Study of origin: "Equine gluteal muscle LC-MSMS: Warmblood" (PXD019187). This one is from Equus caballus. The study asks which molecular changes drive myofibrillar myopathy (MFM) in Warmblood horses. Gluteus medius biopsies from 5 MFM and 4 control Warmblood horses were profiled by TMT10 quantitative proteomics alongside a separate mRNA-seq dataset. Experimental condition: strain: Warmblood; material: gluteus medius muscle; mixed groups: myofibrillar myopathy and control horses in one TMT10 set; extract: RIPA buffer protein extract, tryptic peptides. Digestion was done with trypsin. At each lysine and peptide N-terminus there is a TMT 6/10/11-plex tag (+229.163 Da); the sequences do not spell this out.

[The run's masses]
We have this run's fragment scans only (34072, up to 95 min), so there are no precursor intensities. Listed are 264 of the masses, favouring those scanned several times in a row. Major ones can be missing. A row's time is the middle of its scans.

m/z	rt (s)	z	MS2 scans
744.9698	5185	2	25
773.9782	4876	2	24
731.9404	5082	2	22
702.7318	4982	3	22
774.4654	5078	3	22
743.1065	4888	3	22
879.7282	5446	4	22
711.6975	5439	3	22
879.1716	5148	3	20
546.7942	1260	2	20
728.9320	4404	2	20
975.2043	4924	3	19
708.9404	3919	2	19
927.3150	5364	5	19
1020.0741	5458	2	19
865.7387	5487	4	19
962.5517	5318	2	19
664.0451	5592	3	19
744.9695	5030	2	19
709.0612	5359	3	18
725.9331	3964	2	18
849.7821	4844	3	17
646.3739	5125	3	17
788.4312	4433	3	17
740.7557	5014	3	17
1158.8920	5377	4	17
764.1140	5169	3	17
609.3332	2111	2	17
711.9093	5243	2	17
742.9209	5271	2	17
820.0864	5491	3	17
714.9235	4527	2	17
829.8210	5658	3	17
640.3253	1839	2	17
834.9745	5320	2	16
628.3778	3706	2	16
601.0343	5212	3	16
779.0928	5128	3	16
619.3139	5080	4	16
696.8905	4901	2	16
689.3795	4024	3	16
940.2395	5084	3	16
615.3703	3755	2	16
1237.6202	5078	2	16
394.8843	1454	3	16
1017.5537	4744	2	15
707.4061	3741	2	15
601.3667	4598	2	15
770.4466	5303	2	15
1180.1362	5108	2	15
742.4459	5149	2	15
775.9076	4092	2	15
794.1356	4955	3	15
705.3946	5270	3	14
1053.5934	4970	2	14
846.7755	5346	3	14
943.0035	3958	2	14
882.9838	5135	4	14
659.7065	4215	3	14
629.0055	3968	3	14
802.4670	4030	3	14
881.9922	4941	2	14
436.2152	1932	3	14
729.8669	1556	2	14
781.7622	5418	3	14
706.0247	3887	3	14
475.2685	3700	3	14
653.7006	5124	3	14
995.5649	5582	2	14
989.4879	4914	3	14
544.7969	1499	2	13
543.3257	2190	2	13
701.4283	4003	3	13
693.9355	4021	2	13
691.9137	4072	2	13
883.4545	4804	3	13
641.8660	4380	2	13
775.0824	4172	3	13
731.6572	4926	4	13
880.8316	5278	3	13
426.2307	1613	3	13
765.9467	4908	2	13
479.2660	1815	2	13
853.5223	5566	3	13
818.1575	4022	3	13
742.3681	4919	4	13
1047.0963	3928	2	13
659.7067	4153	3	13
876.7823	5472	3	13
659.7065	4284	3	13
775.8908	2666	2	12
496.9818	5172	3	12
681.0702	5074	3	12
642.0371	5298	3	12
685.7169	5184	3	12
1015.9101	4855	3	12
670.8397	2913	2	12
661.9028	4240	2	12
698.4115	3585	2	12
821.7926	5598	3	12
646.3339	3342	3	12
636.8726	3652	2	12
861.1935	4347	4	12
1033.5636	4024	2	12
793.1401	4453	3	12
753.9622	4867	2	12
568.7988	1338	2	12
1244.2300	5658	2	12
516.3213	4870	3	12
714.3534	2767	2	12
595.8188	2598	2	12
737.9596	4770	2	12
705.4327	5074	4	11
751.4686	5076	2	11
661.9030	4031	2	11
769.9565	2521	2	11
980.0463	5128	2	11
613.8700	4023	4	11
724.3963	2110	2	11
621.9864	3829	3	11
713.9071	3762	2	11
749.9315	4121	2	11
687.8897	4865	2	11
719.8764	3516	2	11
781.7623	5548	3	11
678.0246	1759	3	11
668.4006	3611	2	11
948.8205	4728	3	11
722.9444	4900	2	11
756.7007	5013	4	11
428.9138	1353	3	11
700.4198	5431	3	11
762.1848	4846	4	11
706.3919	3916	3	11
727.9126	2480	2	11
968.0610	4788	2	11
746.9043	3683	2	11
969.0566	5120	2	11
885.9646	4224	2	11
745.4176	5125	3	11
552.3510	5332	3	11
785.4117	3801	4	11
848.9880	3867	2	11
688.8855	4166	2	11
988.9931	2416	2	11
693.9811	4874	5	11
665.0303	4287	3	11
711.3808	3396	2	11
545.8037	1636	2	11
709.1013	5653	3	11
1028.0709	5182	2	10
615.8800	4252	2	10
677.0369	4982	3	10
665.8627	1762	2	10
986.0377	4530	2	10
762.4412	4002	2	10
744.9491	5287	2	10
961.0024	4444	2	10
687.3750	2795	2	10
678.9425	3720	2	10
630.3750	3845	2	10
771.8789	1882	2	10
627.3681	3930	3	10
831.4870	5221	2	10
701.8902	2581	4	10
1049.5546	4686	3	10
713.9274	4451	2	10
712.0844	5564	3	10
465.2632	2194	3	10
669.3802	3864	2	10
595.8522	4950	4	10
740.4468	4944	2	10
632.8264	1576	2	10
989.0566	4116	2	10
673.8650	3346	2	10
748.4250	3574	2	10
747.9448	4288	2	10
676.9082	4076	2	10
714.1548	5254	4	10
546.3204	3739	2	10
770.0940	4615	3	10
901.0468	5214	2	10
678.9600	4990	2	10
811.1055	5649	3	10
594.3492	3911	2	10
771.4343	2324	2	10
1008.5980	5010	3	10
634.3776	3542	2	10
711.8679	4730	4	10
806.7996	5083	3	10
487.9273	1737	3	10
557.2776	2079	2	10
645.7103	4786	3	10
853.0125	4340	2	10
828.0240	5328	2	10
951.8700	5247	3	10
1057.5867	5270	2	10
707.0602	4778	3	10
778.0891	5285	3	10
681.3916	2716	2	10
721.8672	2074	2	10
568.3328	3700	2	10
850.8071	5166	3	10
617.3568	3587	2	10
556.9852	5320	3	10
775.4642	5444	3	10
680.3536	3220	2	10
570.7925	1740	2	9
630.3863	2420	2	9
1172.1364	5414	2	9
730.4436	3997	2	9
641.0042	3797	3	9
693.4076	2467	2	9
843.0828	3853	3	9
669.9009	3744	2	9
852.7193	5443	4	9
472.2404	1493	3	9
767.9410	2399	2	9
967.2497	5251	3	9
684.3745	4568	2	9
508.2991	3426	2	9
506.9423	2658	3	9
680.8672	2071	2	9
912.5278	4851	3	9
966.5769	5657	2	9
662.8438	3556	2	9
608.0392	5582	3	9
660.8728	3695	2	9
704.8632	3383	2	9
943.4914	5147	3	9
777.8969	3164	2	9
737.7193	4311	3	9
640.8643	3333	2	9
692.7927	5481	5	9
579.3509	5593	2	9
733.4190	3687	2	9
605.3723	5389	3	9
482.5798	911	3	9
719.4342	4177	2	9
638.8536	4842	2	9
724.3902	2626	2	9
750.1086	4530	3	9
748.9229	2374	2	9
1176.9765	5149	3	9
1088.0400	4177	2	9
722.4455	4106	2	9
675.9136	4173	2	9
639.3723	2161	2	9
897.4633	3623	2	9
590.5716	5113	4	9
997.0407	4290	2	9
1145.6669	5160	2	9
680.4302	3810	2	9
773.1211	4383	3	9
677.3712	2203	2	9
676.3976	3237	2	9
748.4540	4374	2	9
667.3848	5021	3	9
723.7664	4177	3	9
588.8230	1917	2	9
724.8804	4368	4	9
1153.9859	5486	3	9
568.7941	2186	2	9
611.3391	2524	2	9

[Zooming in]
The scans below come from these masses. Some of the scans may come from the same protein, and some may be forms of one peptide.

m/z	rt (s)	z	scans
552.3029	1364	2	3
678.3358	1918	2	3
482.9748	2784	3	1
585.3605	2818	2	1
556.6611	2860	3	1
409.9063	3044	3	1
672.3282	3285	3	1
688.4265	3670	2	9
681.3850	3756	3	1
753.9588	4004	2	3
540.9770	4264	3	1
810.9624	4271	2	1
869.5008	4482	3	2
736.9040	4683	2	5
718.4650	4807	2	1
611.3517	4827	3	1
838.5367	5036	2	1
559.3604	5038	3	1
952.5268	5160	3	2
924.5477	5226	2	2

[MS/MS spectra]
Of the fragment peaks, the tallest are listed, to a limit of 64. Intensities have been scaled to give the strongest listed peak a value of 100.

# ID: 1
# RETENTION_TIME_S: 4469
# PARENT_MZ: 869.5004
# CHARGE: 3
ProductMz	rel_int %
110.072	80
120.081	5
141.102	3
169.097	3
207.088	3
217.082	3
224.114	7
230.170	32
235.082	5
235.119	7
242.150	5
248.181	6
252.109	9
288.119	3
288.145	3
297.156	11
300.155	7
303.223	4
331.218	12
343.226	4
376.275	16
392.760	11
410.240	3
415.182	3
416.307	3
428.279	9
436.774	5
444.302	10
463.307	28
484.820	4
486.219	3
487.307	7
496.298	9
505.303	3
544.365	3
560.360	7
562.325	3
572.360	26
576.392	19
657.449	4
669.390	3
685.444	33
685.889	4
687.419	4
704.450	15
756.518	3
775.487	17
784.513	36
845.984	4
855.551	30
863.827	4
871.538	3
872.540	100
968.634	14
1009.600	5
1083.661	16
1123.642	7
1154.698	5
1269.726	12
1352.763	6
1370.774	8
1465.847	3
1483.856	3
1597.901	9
Peptide: TLQLVALDADTINHPAQLSK, very high, 99%
Marked peaks: y1 376.275 | y2 463.307 | y3 576.392 | y4 704.450 | y5 775.487 | y6 872.540 | y6 2+ 436.774 | y7 1009.600 | y7 2+ 505.303 | y8 1123.642 | y8 2+ 562.325 | y10 2+ 669.390 | b1 331.218 | b2 444.302 | b3 572.360 | b4 685.444 | b5 784.513 | b6 855.551 | b7 968.634 | b8 1083.661 | b9 1154.698 | b10 1269.726 | b11 1370.774 | b12 1483.856 | b13 1597.901 | y4-NH3 687.419 | y7-H2O 2+ 496.298 | b11-H2O 1352.763 | b12-H2O 1465.847 | a1 303.223 | a2 416.307 | a3 544.365 | a4 657.449 | a5 756.518 | precursor-NH3 3+ 863.827 | int(PA-CO) 141.102 | int(PA) 169.097 | int(DT) 217.082 | int(NH-CO) 224.114 | int(HP) 235.119 | int(LQ) 242.150 | int(NH) 252.109 | int(ADT) 288.119 | int(PAQ) 297.156 | int(ALD) 300.155 | int(PAQL) 410.240 | int(LDAD) 415.182 | immonium H 110.072 | whole tag 230.170

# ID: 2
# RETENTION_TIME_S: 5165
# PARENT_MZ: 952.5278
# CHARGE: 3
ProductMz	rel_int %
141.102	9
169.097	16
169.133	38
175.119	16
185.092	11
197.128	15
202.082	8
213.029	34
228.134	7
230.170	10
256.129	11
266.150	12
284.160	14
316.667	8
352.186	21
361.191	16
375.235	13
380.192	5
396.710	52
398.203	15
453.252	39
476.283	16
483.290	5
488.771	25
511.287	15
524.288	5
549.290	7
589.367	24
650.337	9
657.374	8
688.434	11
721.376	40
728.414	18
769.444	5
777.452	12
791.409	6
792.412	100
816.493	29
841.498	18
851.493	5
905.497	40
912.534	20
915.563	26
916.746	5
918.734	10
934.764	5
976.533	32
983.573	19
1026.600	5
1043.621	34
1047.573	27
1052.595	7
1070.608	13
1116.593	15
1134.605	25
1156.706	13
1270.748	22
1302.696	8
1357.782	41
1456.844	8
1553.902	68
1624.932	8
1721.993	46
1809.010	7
Peptide: TM[+15.9949]ATAALAASPAPVSNLQVQVLTSLR, very high, 99%
Marked peaks: y1 175.119 | y3 375.235 | y4 476.283 | y5 589.367 | y6 688.434 | y7 816.493 | y8 915.563 | y9 1043.621 | y10 1156.706 | y11 1270.748 | y12 1357.782 | y13 1456.844 | y14 1553.902 | y14 2+ 777.452 | y15 1624.932 | y16 1721.993 | y17 1809.010 | b3 549.290 | b4 650.337 | b5 721.376 | b6 792.412 | b7 905.497 | b8 976.533 | b9 1047.573 | b10 1134.605 | b12 1302.696 | y9-NH3 1026.600 | b5-CH4SO 657.374 | b6-CH4SO 728.414 | b7-CH4SO 841.498 | b8-CH4SO 912.534 | b9-CH4SO 983.573 | b10-CH4SO 1070.608 | b10-H2O 1116.593 | int(PA-CO) 141.102 | int(PA) 169.097 | int(PV-CO) 169.133 | int(SP) 185.092 | int(PV) 197.128 | int(SN) 202.082 | int(NL) 228.134 | int(ASP) 256.129 | int(PAP) 266.150 | int(PVS) 284.160 | int(PVSN) 398.203 | int(PVSNL) 511.287 | whole tag 230.170

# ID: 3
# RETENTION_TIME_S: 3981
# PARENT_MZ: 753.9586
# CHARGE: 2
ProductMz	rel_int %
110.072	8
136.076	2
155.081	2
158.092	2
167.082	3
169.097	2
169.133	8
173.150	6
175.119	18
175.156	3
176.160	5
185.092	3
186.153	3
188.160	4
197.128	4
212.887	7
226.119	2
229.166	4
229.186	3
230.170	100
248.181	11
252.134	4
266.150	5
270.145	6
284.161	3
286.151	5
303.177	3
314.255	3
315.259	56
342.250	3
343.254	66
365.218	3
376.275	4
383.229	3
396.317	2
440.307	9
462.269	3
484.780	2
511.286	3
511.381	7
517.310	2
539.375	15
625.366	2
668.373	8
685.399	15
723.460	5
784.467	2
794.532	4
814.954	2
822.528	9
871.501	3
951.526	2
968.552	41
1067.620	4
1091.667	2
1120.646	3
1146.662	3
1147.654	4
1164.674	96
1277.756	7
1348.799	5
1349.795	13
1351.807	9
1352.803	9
Peptide: LPVPSVPATIQR, very high, 99%
Marked peaks: y1 175.119 | y2 303.177 | y4 517.310 | y6 685.399 | y7 784.467 | y8 871.501 | y9 968.552 | y9 2+ 484.780 | y10 1067.620 | y11 1164.674 | b1 343.254 | b2 440.307 | b3 539.375 | b5 723.460 | b6 822.528 | b9 1091.667 | y1-NH3 158.092 | y2-NH3 286.151 | y6-NH3 668.373 | y9-NH3 951.526 | y11-H2O 1146.662 | y11-NH3 1147.654 | a1 315.259 | a3 511.381 | a6 794.532 | int(PS-H2O) 167.082 | int(PA) 169.097 | int(PV-CO) 169.133 | int(PS) 185.092 | int(PV) 197.128 | int(PAT-H2O) 252.134 | int(VPS-H2O) 266.150 | int(PAT) 270.145 | int(VPS) 284.161 | int(VPSV) 383.229 | int(PATIQ) 511.286 | whole tag 230.170

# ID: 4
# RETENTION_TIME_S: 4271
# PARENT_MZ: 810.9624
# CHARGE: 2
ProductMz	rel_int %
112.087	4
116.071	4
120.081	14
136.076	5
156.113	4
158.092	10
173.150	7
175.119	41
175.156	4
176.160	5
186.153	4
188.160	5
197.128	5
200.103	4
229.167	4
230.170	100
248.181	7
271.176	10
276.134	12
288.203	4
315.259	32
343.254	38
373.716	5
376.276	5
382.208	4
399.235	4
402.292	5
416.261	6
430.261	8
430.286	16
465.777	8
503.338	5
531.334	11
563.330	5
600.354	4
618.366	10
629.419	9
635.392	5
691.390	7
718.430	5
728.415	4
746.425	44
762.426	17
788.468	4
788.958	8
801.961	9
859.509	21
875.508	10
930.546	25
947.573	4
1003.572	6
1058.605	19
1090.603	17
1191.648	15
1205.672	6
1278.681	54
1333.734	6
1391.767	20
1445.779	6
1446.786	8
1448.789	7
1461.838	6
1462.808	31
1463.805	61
Peptide: LSTSQIAQFQIR, very high, 99%
Marked peaks: y1 175.119 | y2 288.203 | y3 416.261 | y4 563.330 | y5 691.390 | y6 762.426 | y7 875.508 | y8 1003.572 | y9 1090.603 | y10 1191.648 | y11 1278.681 | b1 343.254 | b2 430.286 | b3 531.334 | b4 618.366 | b5 746.425 | b6 859.509 | b7 930.546 | b8 1058.605 | b9 1205.672 | b10 1333.734 | y1-NH3 158.092 | y2-NH3 271.176 | y3-NH3 399.235 | b4-H2O 600.354 | b5-H2O 728.415 | a1 315.259 | a2 402.292 | a3 503.338 | a5 718.430 | precursor-H2O 2+ 801.961 | int(AQ) 200.103 | int(QF) 276.134 | immonium R-NH3 112.087 | immonium F 120.081 | whole tag 230.170

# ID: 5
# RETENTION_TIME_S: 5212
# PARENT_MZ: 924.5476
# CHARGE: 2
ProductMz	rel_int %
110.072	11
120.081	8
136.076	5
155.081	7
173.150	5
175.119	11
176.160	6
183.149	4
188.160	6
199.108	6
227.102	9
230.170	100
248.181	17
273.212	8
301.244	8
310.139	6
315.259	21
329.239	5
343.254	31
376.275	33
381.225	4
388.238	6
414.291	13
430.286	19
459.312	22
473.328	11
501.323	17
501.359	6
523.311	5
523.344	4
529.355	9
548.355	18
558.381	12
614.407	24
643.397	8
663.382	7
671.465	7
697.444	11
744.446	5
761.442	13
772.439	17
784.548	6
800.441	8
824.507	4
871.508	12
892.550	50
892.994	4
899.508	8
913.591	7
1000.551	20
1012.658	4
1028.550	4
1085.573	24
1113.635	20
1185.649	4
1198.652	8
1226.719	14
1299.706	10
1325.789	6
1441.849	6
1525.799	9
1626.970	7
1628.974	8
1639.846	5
Peptide: ISVNEVELLVM[+15.9949]K, very high, 99%
Marked peaks: y1 376.275 | y2 523.311 | b1 343.254 | b2 430.286 | b3 529.355 | b4 643.397 | b5 772.439 | b6 871.508 | b7 1000.551 | b8 1113.635 | b9 1226.719 | b10 1325.789 | y2-CH4SO 459.312 | y3-CH4SO 558.381 | y4-CH4SO 671.465 | y5-CH4SO 784.548 | y6-CH4SO 913.591 | y7-CH4SO 1012.658 | y11-CH4SO 1441.849 | a1 315.259 | a3 501.359 | a5 744.446 | precursor-CH4SO 2+ 892.550 | whole tag 230.170
Probable second peptide in the scan: TGILM[+15.9949]LNM[+15.9949]GGPETLGEVHDFLLR [z=3] - y1 175.119 | b2 388.238 | b3 501.323 | y4 548.355 | b4 614.407 | y5 663.382 | b5 761.442 | y6 800.441 | y7 899.508 | y8 1028.550 | y9 1085.573 | y10 1198.652 | y11 1299.706 | y13 1525.799 | y15 1639.846

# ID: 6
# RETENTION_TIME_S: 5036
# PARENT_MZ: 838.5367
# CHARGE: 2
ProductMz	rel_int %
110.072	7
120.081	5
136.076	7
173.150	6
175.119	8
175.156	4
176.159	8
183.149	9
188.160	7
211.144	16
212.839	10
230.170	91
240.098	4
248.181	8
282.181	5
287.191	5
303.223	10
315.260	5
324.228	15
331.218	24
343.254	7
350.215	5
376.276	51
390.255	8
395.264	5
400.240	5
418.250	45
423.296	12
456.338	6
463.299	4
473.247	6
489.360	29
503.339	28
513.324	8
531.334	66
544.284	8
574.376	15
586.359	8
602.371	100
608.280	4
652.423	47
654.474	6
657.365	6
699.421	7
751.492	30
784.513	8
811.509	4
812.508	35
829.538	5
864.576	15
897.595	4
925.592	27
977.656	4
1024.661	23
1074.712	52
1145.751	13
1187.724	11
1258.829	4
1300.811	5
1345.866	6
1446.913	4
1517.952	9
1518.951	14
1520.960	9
Peptide: TSLAPIIVYIK, very high, 99%
Marked peaks: y1 376.276 | y2 489.360 | y3 652.423 | y4 751.492 | y5 864.576 | y6 977.656 | y7 1074.712 | y8 1145.751 | y9 1258.829 | y10 1345.866 | b1 331.218 | b2 418.250 | b3 531.334 | b4 602.371 | b5 699.421 | b6 812.508 | b7 925.592 | b8 1024.661 | b9 1187.724 | b10 1300.811 | b2-H2O 400.240 | b3-H2O 513.324 | a1 303.223 | a2 390.255 | a3 503.339 | a4 574.376 | a6 784.513 | a7 897.595 | precursor-H2O 2+ 829.538 | int(PI-CO) 183.149 | int(PI) 211.144 | int(LAP) 282.181 | int(PII) 324.228 | int(LAPI) 395.264 | int(PIIV) 423.296 | int(PIIVY) 586.359 | immonium Y 136.076 | whole tag 230.170

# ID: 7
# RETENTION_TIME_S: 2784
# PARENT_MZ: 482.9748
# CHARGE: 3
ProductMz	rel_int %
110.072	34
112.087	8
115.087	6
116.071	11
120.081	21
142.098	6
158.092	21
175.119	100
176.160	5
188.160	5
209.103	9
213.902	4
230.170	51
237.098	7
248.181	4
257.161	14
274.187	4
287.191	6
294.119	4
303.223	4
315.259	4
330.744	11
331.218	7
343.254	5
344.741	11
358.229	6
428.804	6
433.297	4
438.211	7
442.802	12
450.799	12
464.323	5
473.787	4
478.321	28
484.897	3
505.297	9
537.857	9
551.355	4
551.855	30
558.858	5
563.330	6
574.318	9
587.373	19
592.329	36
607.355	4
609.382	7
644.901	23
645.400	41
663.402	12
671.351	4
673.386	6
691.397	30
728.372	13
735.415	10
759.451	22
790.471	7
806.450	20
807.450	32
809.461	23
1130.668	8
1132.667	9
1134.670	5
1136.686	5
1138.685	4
Peptide: TKPVAFAVR, very high, 99%
Marked peaks: y1 175.119 | y2 274.187 | y5 563.330 | y7 759.451 | y8 2+ 558.858 | b1 331.218 | b2 2+ 344.741 | b4 2+ 442.802 | b5 2+ 478.321 | b6 2+ 551.855 | b7 2+ 587.373 | y1-NH3 158.092 | y2-NH3 257.161 | a1 303.223 | immonium R-NH3 112.087 | immonium F 120.081 | whole tag 230.170

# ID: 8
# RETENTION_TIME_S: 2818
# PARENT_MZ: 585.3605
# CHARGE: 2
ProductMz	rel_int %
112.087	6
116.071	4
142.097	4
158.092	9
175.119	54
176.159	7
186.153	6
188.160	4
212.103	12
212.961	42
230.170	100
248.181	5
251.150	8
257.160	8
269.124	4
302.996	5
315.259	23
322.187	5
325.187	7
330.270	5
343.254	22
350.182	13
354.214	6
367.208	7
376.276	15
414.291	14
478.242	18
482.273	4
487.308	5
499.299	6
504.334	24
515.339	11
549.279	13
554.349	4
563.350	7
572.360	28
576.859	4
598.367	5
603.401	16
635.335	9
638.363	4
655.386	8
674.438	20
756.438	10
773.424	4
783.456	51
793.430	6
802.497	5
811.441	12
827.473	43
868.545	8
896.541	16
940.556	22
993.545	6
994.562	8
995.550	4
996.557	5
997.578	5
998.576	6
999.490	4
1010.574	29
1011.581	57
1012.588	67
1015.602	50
Peptide: IATGPNIVR, very high, 99%
Marked peaks: y1 175.119 | y5 598.367 | y6 655.386 | y7 756.438 | y8 827.473 | b1 343.254 | b2 414.291 | b3 515.339 | b4 572.360 | b6 783.456 | b7 896.541 | y1-NH3 158.092 | y2-NH3 257.160 | y6-NH3 638.363 | b4-H2O 554.349 | a1 315.259 | a7 868.545 | int(GPN) 269.124 | int(PNI) 325.187 | immonium R-NH3 112.087 | whole tag 230.170

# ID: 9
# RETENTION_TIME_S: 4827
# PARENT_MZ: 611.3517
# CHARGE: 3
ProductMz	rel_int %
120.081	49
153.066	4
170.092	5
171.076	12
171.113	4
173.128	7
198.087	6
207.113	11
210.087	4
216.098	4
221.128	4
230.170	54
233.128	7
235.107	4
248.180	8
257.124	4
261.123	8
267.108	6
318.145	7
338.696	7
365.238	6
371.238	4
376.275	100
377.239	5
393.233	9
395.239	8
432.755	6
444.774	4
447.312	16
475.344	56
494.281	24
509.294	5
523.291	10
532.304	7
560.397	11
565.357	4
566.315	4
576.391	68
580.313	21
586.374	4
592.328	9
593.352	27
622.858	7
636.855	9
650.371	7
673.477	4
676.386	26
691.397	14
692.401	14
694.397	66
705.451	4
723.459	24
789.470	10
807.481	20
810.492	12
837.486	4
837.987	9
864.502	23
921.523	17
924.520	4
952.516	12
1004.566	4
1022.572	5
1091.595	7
Peptide: YTVTLGGTSFTVK, very high, 99%
Marked peaks: y1 376.275 | y2 475.344 | y3 576.391 | y4 723.459 | y5 810.492 | b1 393.233 | b2 494.281 | b3 593.352 | b4 694.397 | b5 807.481 | b6 864.502 | b7 921.523 | b8 1022.572 | y4-H2O 705.451 | b4-H2O 676.386 | b5-H2O 789.470 | b8-H2O 1004.566 | b9-H2O 1091.595 | a1 365.238 | a3 565.357 | int(LG) 171.113 | int(GGT-H2O) 198.087 | int(SF-CO) 207.113 | int(GGT) 216.098 | int(SF) 235.107 | immonium F 120.081 | whole tag 230.170

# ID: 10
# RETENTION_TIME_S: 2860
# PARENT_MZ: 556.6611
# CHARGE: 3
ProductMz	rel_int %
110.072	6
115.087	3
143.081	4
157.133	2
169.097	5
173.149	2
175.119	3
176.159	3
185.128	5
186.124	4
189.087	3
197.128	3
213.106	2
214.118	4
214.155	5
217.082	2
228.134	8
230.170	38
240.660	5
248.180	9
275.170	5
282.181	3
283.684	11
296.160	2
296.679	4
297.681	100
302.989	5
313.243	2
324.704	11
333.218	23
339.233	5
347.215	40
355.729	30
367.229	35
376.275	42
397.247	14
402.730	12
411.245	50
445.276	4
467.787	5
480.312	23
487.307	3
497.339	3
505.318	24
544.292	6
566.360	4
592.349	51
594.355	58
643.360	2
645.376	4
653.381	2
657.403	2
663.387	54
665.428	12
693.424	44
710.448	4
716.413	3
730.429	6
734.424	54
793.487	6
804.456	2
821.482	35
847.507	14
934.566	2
Peptide: HLNVQIAASEK, very high, 99%
Marked peaks: y1 376.275 | y2 505.318 | y3 592.349 | y3 2+ 296.679 | y4 663.387 | y5 734.424 | y6 847.507 | b1 367.229 | b2 480.312 | b2 2+ 240.660 | b3 594.355 | b3 2+ 297.681 | b4 693.424 | b4 2+ 347.215 | b5 821.482 | b5 2+ 411.245 | b6 934.566 | b6 2+ 467.787 | y2-H2O 487.307 | y4-H2O 645.376 | y5-H2O 716.413 | b5-NH3 804.456 | b5-NH3 2+ 402.730 | a1 339.233 | a3 566.360 | a4 665.428 | a5 793.487 | int(AA-CO) 115.087 | int(AA) 143.081 | int(IA-CO) 157.133 | int(IA) 185.128 | int(NV-CO) 186.124 | int(SE-CO) 189.087 | int(NV) 214.118 | int(SE) 217.082 | int(LN) 228.134 | immonium H 110.072 | whole tag 230.170

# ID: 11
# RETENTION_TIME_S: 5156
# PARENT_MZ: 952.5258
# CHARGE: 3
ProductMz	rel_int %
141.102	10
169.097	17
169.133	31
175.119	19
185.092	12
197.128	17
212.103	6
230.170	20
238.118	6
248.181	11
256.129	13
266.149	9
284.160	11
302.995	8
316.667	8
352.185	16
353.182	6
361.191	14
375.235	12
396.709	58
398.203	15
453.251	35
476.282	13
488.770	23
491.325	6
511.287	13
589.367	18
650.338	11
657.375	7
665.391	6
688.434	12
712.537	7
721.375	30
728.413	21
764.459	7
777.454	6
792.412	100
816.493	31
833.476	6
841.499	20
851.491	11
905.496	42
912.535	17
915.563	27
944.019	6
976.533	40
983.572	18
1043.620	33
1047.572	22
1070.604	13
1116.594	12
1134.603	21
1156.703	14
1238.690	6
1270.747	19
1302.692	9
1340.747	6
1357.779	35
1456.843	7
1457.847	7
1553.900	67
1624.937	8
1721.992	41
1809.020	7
The same precursor as scan 2 and at about the same time. The peaks in common include scan 2's y11, y12, y13, y14, y14 2+, y15, y16 and y17.
Peptide: TM[+15.9949]ATAALAASPAPVSNLQVQVLTSLR, very high, 99%
Marked peaks: y1 175.119 | y3 375.235 | y4 476.282 | y5 589.367 | y6 688.434 | y7 816.493 | y8 915.563 | y9 1043.620 | y10 1156.703 | y11 1270.747 | y12 1357.779 | y13 1456.843 | y14 1553.900 | y14 2+ 777.454 | y15 1624.937 | y16 1721.992 | y17 1809.020 | b4 650.338 | b5 721.375 | b6 792.412 | b7 905.496 | b8 976.533 | b9 1047.572 | b10 1134.603 | b12 1302.692 | y12-NH3 1340.747 | b5-CH4SO 657.375 | b6-CH4SO 728.413 | b7-CH4SO 841.499 | b8-CH4SO 912.535 | b9-CH4SO 983.572 | b10-CH4SO 1070.604 | b10-H2O 1116.594 | b12-CH4SO 1238.690 | int(PA-CO) 141.102 | int(PA) 169.097 | int(PV-CO) 169.133 | int(SP) 185.092 | int(PV) 197.128 | int(ASP-H2O) 238.118 | int(ASP) 256.129 | int(PAP) 266.149 | int(PVS) 284.160 | int(SPAP) 353.182 | int(PVSN) 398.203 | int(PVSNL) 511.287 | whole tag 230.170 | y13 13C 1457.847

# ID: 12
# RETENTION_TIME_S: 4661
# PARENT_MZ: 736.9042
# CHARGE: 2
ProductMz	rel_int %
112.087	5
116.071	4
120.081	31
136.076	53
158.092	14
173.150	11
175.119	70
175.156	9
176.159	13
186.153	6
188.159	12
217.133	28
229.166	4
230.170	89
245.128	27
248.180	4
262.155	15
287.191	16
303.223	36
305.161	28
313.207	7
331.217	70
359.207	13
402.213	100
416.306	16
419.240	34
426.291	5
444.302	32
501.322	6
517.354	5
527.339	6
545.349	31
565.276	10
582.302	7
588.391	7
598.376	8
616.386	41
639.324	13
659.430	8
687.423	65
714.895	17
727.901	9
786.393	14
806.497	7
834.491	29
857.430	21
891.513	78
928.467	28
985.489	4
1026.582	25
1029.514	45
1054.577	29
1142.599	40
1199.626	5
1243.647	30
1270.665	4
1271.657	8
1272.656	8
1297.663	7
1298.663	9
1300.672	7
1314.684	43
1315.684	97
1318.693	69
Peptide: TITAAFGYPFR, very high, 99%
Marked peaks: y1 175.119 | y3 419.240 | y4 582.302 | y5 639.324 | y6 786.393 | y7 857.430 | y8 928.467 | y9 1029.514 | y10 1142.599 | b1 331.217 | b2 444.302 | b3 545.349 | b4 616.386 | b5 687.423 | b6 834.491 | b7 891.513 | b8 1054.577 | y1-NH3 158.092 | y2-NH3 305.161 | y3-NH3 402.213 | y4-NH3 565.276 | b2-H2O 426.291 | b3-H2O 527.339 | b4-H2O 598.376 | a1 303.223 | a2 416.306 | a3 517.354 | a4 588.391 | a5 659.430 | a6 806.497 | a8 1026.582 | precursor-H2O 2+ 727.901 | int(PF-CO) 217.133 | int(PF) 245.128 | immonium R-NH3 112.087 | immonium F 120.081 | immonium Y 136.076 | whole tag 230.170

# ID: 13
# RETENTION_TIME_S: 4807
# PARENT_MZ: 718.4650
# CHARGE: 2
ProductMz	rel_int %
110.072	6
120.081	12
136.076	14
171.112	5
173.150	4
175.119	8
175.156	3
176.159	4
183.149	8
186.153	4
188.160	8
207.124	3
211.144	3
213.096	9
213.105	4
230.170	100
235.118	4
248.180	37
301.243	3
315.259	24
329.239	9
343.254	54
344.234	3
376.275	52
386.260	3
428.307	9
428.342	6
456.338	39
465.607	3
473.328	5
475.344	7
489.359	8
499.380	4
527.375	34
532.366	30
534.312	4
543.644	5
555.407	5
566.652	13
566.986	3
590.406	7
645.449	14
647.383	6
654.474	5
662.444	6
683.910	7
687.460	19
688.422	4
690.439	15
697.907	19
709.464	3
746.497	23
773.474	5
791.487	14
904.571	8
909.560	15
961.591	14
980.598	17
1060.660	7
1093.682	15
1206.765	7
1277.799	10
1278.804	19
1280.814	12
Peptide: LLGYVATLK, low, 55% / none of these, low, 45%
Marked peaks: y1 376.275 | y2 489.359 | y3 590.406 | y7 980.598 | y8 1093.682 | b1 343.254 | b2 456.338 | b8 1060.660 | a1 315.259 | a2 428.342 | precursor-H2O 2+ 709.464 | immonium Y 136.076 | whole tag 230.170

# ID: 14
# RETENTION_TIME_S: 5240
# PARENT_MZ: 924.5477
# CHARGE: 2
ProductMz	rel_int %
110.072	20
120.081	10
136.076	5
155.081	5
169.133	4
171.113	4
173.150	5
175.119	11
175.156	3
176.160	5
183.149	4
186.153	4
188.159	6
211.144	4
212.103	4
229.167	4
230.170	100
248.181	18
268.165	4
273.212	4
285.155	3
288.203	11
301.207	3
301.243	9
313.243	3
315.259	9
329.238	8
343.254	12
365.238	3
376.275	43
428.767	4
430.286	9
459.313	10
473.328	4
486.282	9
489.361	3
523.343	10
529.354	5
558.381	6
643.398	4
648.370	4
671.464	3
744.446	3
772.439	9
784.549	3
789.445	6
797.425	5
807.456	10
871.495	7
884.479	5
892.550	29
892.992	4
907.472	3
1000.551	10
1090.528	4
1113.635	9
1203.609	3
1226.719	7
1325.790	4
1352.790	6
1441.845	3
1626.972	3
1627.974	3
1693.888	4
Same precursor as scan 5 and at about the same time. The peaks in common include scan 5's b3, b4, b5, b7, b8, b9, b10 and y1.
Peptide: ISVNEVELLVM[+15.9949]K, very high, 99%
Marked peaks: y1 376.275 | b1 343.254 | b2 430.286 | b3 529.354 | b4 643.398 | b5 772.439 | b7 1000.551 | b8 1113.635 | b9 1226.719 | b10 1325.790 | y2-CH4SO 459.313 | y3-CH4SO 558.381 | y4-CH4SO 671.464 | y5-CH4SO 784.549 | y11-CH4SO 1441.845 | a1 315.259 | a5 744.446 | precursor-CH4SO 2+ 892.550 | whole tag 230.170

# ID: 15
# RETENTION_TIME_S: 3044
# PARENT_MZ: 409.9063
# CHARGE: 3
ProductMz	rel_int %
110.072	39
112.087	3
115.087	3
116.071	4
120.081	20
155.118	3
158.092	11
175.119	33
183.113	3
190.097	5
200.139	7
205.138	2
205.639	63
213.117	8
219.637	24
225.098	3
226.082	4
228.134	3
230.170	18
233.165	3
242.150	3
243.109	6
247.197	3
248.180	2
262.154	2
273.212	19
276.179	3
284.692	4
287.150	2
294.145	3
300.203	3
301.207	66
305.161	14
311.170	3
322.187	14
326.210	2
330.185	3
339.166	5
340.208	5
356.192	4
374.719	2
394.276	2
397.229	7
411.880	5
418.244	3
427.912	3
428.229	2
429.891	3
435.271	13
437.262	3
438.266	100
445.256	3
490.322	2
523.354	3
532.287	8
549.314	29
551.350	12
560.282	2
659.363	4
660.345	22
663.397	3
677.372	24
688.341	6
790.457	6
Peptide: AHLQNLFR, very high, 99%
Marked peaks: y1 175.119 | y2 322.187 | y3 435.271 | y4 549.314 | y5 677.372 | y6 790.457 | b1 301.207 | b2 438.266 | b2 2+ 219.637 | b3 551.350 | b3 2+ 276.179 | b4 2+ 340.208 | b5 2+ 397.229 | y1-NH3 158.092 | y2-NH3 305.161 | y3-NH3 418.244 | y4-NH3 532.287 | y5-NH3 660.345 | b6-NH3 2+ 445.256 | a1 273.212 | a3 523.354 | int(NL-CO) 200.139 | int(NL) 228.134 | int(LQ) 242.150 | int(QN) 243.109 | int(LQN) 356.192 | immonium H 110.072 | immonium R-NH3 112.087 | immonium F 120.081 | whole tag 230.170

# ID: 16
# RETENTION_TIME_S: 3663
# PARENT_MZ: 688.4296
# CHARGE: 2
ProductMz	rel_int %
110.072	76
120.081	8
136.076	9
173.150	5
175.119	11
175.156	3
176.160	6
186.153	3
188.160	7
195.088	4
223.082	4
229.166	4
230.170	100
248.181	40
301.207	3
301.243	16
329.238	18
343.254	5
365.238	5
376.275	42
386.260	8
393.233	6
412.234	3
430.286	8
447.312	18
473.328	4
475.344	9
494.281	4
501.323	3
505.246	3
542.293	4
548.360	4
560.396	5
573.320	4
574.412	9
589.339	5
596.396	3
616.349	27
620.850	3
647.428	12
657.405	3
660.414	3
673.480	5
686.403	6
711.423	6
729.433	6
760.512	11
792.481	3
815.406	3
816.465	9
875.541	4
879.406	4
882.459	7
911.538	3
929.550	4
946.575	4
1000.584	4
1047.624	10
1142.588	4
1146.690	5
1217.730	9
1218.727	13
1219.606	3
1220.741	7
Peptide: VTADISLAK, very high, 98%
Marked peaks: y1 376.275 | y2 447.312 | y3 560.396 | y4 647.428 | y5 760.512 | y6 875.541 | y7 946.575 | y8 1047.624 | b1 329.238 | b2 430.286 | b3 501.323 | b4 616.349 | b5 729.433 | b6 816.465 | b7 929.550 | b8 1000.584 | b5-H2O 711.423 | b7-H2O 911.538 | a1 301.243 | a3 473.328 | whole tag 230.170
Probable second peptide in the scan: GVPLDQSSELHVVVK [z=3] - b2 386.260 | y2 475.344 | y3 574.412 | b4 596.396 | y4 673.480 | b9 1142.588

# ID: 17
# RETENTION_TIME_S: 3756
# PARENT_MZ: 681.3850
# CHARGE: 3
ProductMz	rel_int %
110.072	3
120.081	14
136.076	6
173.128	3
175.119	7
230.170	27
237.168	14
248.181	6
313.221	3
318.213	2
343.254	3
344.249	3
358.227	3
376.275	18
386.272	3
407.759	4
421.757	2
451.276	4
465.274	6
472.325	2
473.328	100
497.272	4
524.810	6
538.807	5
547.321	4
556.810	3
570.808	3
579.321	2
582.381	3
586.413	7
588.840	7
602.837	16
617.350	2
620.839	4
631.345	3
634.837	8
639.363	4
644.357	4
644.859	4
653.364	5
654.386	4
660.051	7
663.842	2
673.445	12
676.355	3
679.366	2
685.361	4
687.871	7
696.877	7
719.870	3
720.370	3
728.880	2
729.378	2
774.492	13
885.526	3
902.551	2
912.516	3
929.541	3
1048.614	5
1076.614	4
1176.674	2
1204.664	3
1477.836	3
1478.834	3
Peptide: RPM[+15.9949]LYSFQTSLPK, very high, 99%
Marked peaks: y1 376.275 | y2 473.328 | y2 2+ 237.168 | y3 586.413 | y4 673.445 | y5 774.492 | y6 902.551 | b1 386.272 | b6 2+ 497.272 | b7 2+ 570.808 | b8 2+ 634.837 | b9 2+ 685.361 | b10 2+ 728.880 | y6-NH3 885.526 | b6-CH4SO 929.541 | b7-CH4SO 1076.614 | b8-CH4SO 1204.664 | b9-H2O 2+ 676.355 | b10-H2O 2+ 719.870 | b10-NH3 2+ 720.370 | precursor-CH4SO 3+ 660.051 | immonium F 120.081 | immonium Y 136.076 | whole tag 230.170 | b10 2+ 13C 729.378

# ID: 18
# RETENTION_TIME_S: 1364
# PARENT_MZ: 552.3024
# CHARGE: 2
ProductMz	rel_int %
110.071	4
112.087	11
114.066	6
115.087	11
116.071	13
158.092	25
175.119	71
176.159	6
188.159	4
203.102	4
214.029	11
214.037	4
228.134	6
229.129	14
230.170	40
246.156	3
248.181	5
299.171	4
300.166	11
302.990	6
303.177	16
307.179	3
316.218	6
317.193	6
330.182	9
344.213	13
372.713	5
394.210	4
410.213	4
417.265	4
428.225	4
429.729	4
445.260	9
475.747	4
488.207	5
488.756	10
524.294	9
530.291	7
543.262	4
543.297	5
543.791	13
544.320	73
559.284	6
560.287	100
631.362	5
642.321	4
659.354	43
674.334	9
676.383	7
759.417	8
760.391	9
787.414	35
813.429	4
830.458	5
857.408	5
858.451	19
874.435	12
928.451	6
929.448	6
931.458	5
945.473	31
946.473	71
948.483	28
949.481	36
Peptide: NTDVQAAR, very high, 99%
Marked peaks: y1 175.119 | y2 246.156 | y3 317.193 | y5 544.320 | y7 760.391 | b1 344.213 | b2 445.260 | b3 560.287 | b4 659.354 | b5 787.414 | b6 858.451 | y1-NH3 158.092 | y2-NH3 229.129 | y3-NH3 300.166 | y4-NH3 428.225 | b3-NH3 543.262 | a1 316.218 | a2 417.265 | a4 631.362 | a5 759.417 | a6 830.458 | precursor-H2O 2+ 543.297 | precursor-NH3 2+ 543.791 | int(VQ) 228.134 | int(VQA) 299.171 | immonium R-NH3 112.087 | whole tag 230.170

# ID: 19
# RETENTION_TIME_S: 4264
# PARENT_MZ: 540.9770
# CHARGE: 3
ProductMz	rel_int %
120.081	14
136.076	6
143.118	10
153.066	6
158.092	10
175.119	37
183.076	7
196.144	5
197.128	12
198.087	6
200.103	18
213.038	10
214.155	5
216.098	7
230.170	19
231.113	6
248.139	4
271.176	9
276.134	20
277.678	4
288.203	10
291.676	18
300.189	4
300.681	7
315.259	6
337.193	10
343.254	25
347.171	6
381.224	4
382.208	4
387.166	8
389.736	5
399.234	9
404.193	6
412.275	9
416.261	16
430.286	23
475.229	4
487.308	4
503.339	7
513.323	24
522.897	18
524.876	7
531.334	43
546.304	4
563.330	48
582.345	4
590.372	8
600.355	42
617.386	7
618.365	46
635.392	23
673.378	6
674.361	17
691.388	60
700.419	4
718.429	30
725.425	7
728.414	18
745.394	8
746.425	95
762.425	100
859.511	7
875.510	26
Same neutral mass as scan 4, in a different charge state and at about the same time. Recurring here: scan 4's b6, y1, y2, y3, y4, y5, y6 and y7.
Peptide: LSTSQIAQFQIR, very high, 99%
Marked peaks: y1 175.119 | y2 288.203 | y3 416.261 | y4 563.330 | y5 691.388 | y6 762.425 | y7 875.510 | b1 343.254 | b2 430.286 | b3 531.334 | b4 618.365 | b5 746.425 | b6 859.511 | y1-NH3 158.092 | y2-NH3 271.176 | y3-NH3 399.234 | y4-NH3 546.304 | y5-NH3 674.361 | y6-NH3 745.394 | b2-H2O 412.275 | b3-H2O 513.323 | b4-H2O 600.355 | b5-H2O 728.414 | a1 315.259 | a3 503.339 | a4 590.372 | a5 718.429 | int(SQ-H2O) 198.087 | int(AQ) 200.103 | int(SQ) 216.098 | int(QF-CO) 248.139 | int(QF) 276.134 | int(AQF) 347.171 | int(QFQ) 404.193 | int(AQFQ) 475.229 | immonium F 120.081 | whole tag 230.170

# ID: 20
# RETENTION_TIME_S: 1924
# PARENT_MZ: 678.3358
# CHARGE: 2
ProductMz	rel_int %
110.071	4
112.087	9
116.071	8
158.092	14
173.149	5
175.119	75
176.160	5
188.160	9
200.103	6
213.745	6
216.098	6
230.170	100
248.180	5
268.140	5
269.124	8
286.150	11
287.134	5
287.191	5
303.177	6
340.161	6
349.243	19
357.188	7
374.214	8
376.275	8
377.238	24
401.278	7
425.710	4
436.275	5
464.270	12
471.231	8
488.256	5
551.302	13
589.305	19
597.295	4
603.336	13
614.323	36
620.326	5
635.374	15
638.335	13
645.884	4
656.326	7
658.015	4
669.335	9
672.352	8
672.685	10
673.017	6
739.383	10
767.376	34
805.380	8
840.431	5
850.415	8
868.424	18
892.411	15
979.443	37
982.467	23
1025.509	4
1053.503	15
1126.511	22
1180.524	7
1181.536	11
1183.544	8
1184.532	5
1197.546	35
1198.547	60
Peptide: FSSSETNAQR, very high, 99%
Marked peaks: y1 175.119 | y2 303.177 | y3 374.214 | y4 488.256 | y5 589.305 | y7 805.380 | y8 892.411 | y9 979.443 | b1 377.238 | b2 464.270 | b3 551.302 | b4 638.335 | b5 767.376 | b6 868.424 | b7 982.467 | b8 1053.503 | y1-NH3 158.092 | y2-NH3 286.150 | y3-NH3 357.188 | y4-NH3 471.231 | b4-H2O 620.326 | b6-H2O 850.415 | a1 349.243 | a2 436.275 | a5 739.383 | a6 840.431 | a8 1025.509 | precursor-H2O 2+ 669.335 | int(AQ) 200.103 | int(TN) 216.098 | int(TNA-H2O) 269.124 | int(TNA) 287.134 | immonium R-NH3 112.087 | whole tag 230.170

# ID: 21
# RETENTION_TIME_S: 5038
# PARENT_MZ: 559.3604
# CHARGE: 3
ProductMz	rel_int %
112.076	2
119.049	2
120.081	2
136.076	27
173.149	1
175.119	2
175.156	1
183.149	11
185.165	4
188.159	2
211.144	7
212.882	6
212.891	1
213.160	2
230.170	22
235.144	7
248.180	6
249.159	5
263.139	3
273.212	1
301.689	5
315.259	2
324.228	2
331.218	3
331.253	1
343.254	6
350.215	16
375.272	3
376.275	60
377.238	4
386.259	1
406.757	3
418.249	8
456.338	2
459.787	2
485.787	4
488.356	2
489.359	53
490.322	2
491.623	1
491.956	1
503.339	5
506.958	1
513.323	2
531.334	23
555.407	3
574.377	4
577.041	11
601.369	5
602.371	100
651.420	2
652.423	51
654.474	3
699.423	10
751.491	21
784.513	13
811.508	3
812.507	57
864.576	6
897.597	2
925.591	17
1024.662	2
Same neutral mass as scan 6, at another charge and at about the same time. Shared peaks include that scan's b6, b7, b8, y1, y2, y3, y4 and y5.
Peptide: TSLAPIIVYIK, very high, 99%
Marked peaks: y1 376.275 | y2 489.359 | y3 652.423 | y4 751.491 | y5 864.576 | b1 331.218 | b2 418.249 | b3 531.334 | b4 602.371 | b5 699.423 | b6 812.507 | b7 925.591 | b8 1024.662 | b3-H2O 513.323 | a3 503.339 | a4 574.377 | a6 784.513 | a7 897.597 | int(PI-CO) 183.149 | int(IV-CO) 185.165 | int(PI) 211.144 | int(IV) 213.160 | int(VY-CO) 235.144 | int(VY) 263.139 | int(PII) 324.228 | immonium Y 136.076 | whole tag 230.170

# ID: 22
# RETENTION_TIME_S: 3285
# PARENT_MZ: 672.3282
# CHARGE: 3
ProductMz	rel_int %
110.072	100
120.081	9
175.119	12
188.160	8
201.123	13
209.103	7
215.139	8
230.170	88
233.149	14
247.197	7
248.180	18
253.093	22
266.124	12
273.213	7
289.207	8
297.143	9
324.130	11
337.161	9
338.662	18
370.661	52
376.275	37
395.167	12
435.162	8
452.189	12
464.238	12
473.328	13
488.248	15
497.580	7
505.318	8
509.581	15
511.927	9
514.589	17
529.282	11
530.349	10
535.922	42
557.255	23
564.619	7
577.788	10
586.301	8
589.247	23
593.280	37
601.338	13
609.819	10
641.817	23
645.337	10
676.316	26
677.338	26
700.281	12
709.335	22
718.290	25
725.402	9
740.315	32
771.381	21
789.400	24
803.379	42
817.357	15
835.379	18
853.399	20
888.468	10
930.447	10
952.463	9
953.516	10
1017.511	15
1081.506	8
Peptide: SM[+15.9949]EM[+15.9949]LVEHQAHDILT, very high, 99%
Marked peaks: y2 233.149 | b2 464.238 | b3 593.280 | b4 740.315 | b5 853.399 | b6 952.463 | b7 1081.506 | b10 2+ 709.335 | b12 2+ 835.379 | y2-H2O 215.139 | b3-CH4SO 529.282 | b4-CH4SO 676.316 | b5-CH4SO 789.400 | b6-CH4SO 888.468 | b7-CH4SO 1017.511 | a1 289.207 | int(AHD) 324.130 | int(HQA) 337.161 | int(EHQ) 395.167 | int(QAHD) 452.189 | immonium H 110.072 | whole tag 230.170

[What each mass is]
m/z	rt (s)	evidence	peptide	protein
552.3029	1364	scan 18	NTDVQAAR	CPT1B
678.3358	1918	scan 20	FSSSETNAQR	CPT1B
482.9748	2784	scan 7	TKPVAFAVR	CACNB1
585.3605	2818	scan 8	IATGPNIVR	SYPL1
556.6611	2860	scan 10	HLNVQIAASEK	CACNB1
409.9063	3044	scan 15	AHLQNLFR	CPT1B
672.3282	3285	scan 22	SM[+15.9949]EM[+15.9949]LVEHQAHDILT	PSMD13
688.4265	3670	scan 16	VTADISLAK	CACNB1
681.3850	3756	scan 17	RPM[+15.9949]LYSFQTSLPK	CPT1B
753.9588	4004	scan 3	LPVPSVPATIQR	CPT1B
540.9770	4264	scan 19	LSTSQIAQFQIR	CPT1B
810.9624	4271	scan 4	LSTSQIAQFQIR	CPT1B
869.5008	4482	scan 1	TLQLVALDADTINHPAQLSK	CACNB1
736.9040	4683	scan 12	TITAAFGYPFR	SYPL1
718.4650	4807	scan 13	LLGYVATLK (uncertain)	CSDE1, if the peptide is right
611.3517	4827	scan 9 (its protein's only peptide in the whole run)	YTVTLGGTSFTVK	FAM210A (rests on one peptide)
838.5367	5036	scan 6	TSLAPIIVYIK	CACNB1
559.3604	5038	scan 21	TSLAPIIVYIK	CACNB1
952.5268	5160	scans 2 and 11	TM[+15.9949]ATAALAASPAPVSNLQVQVLTSLR	CACNB1
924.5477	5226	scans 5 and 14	ISVNEVELLVM[+15.9949]K	PSMD13

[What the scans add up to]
- Scans 1, 2, 6, 7, 10, 11, 16 and 21: 6 peptides of Voltage-dependent L-type calcium channel subunit beta-1 (CACNB1, A0A9L0RDJ8). These scans cover residues 72-80, 288-296, 334-364, 385-395 and 446-471 of its 497 residues.
- Scans 3, 4, 15, 17, 18, 19 and 20: 6 peptides of Carnitine O-palmitoyltransferase 1, muscle isoform (CPT1B, F6S972). These scans cover residues 284-308, 387-394, 748-755, 805-816 and 861-870 of its 893 residues.
- Scans 5, 14 and 22: 2 peptides of 26S proteasome non-ATPase regulatory subunit 13 (PSMD13, A0A5F5PPJ1). These scans cover residues 303-314 and 363-377 of its 377 residues.
- Scans 8 and 12: 2 peptides of Synaptophysin like 1 (SYPL1, A0A3Q2HJM2). These scans cover residues 289-299 and 396-404 of its 474 residues.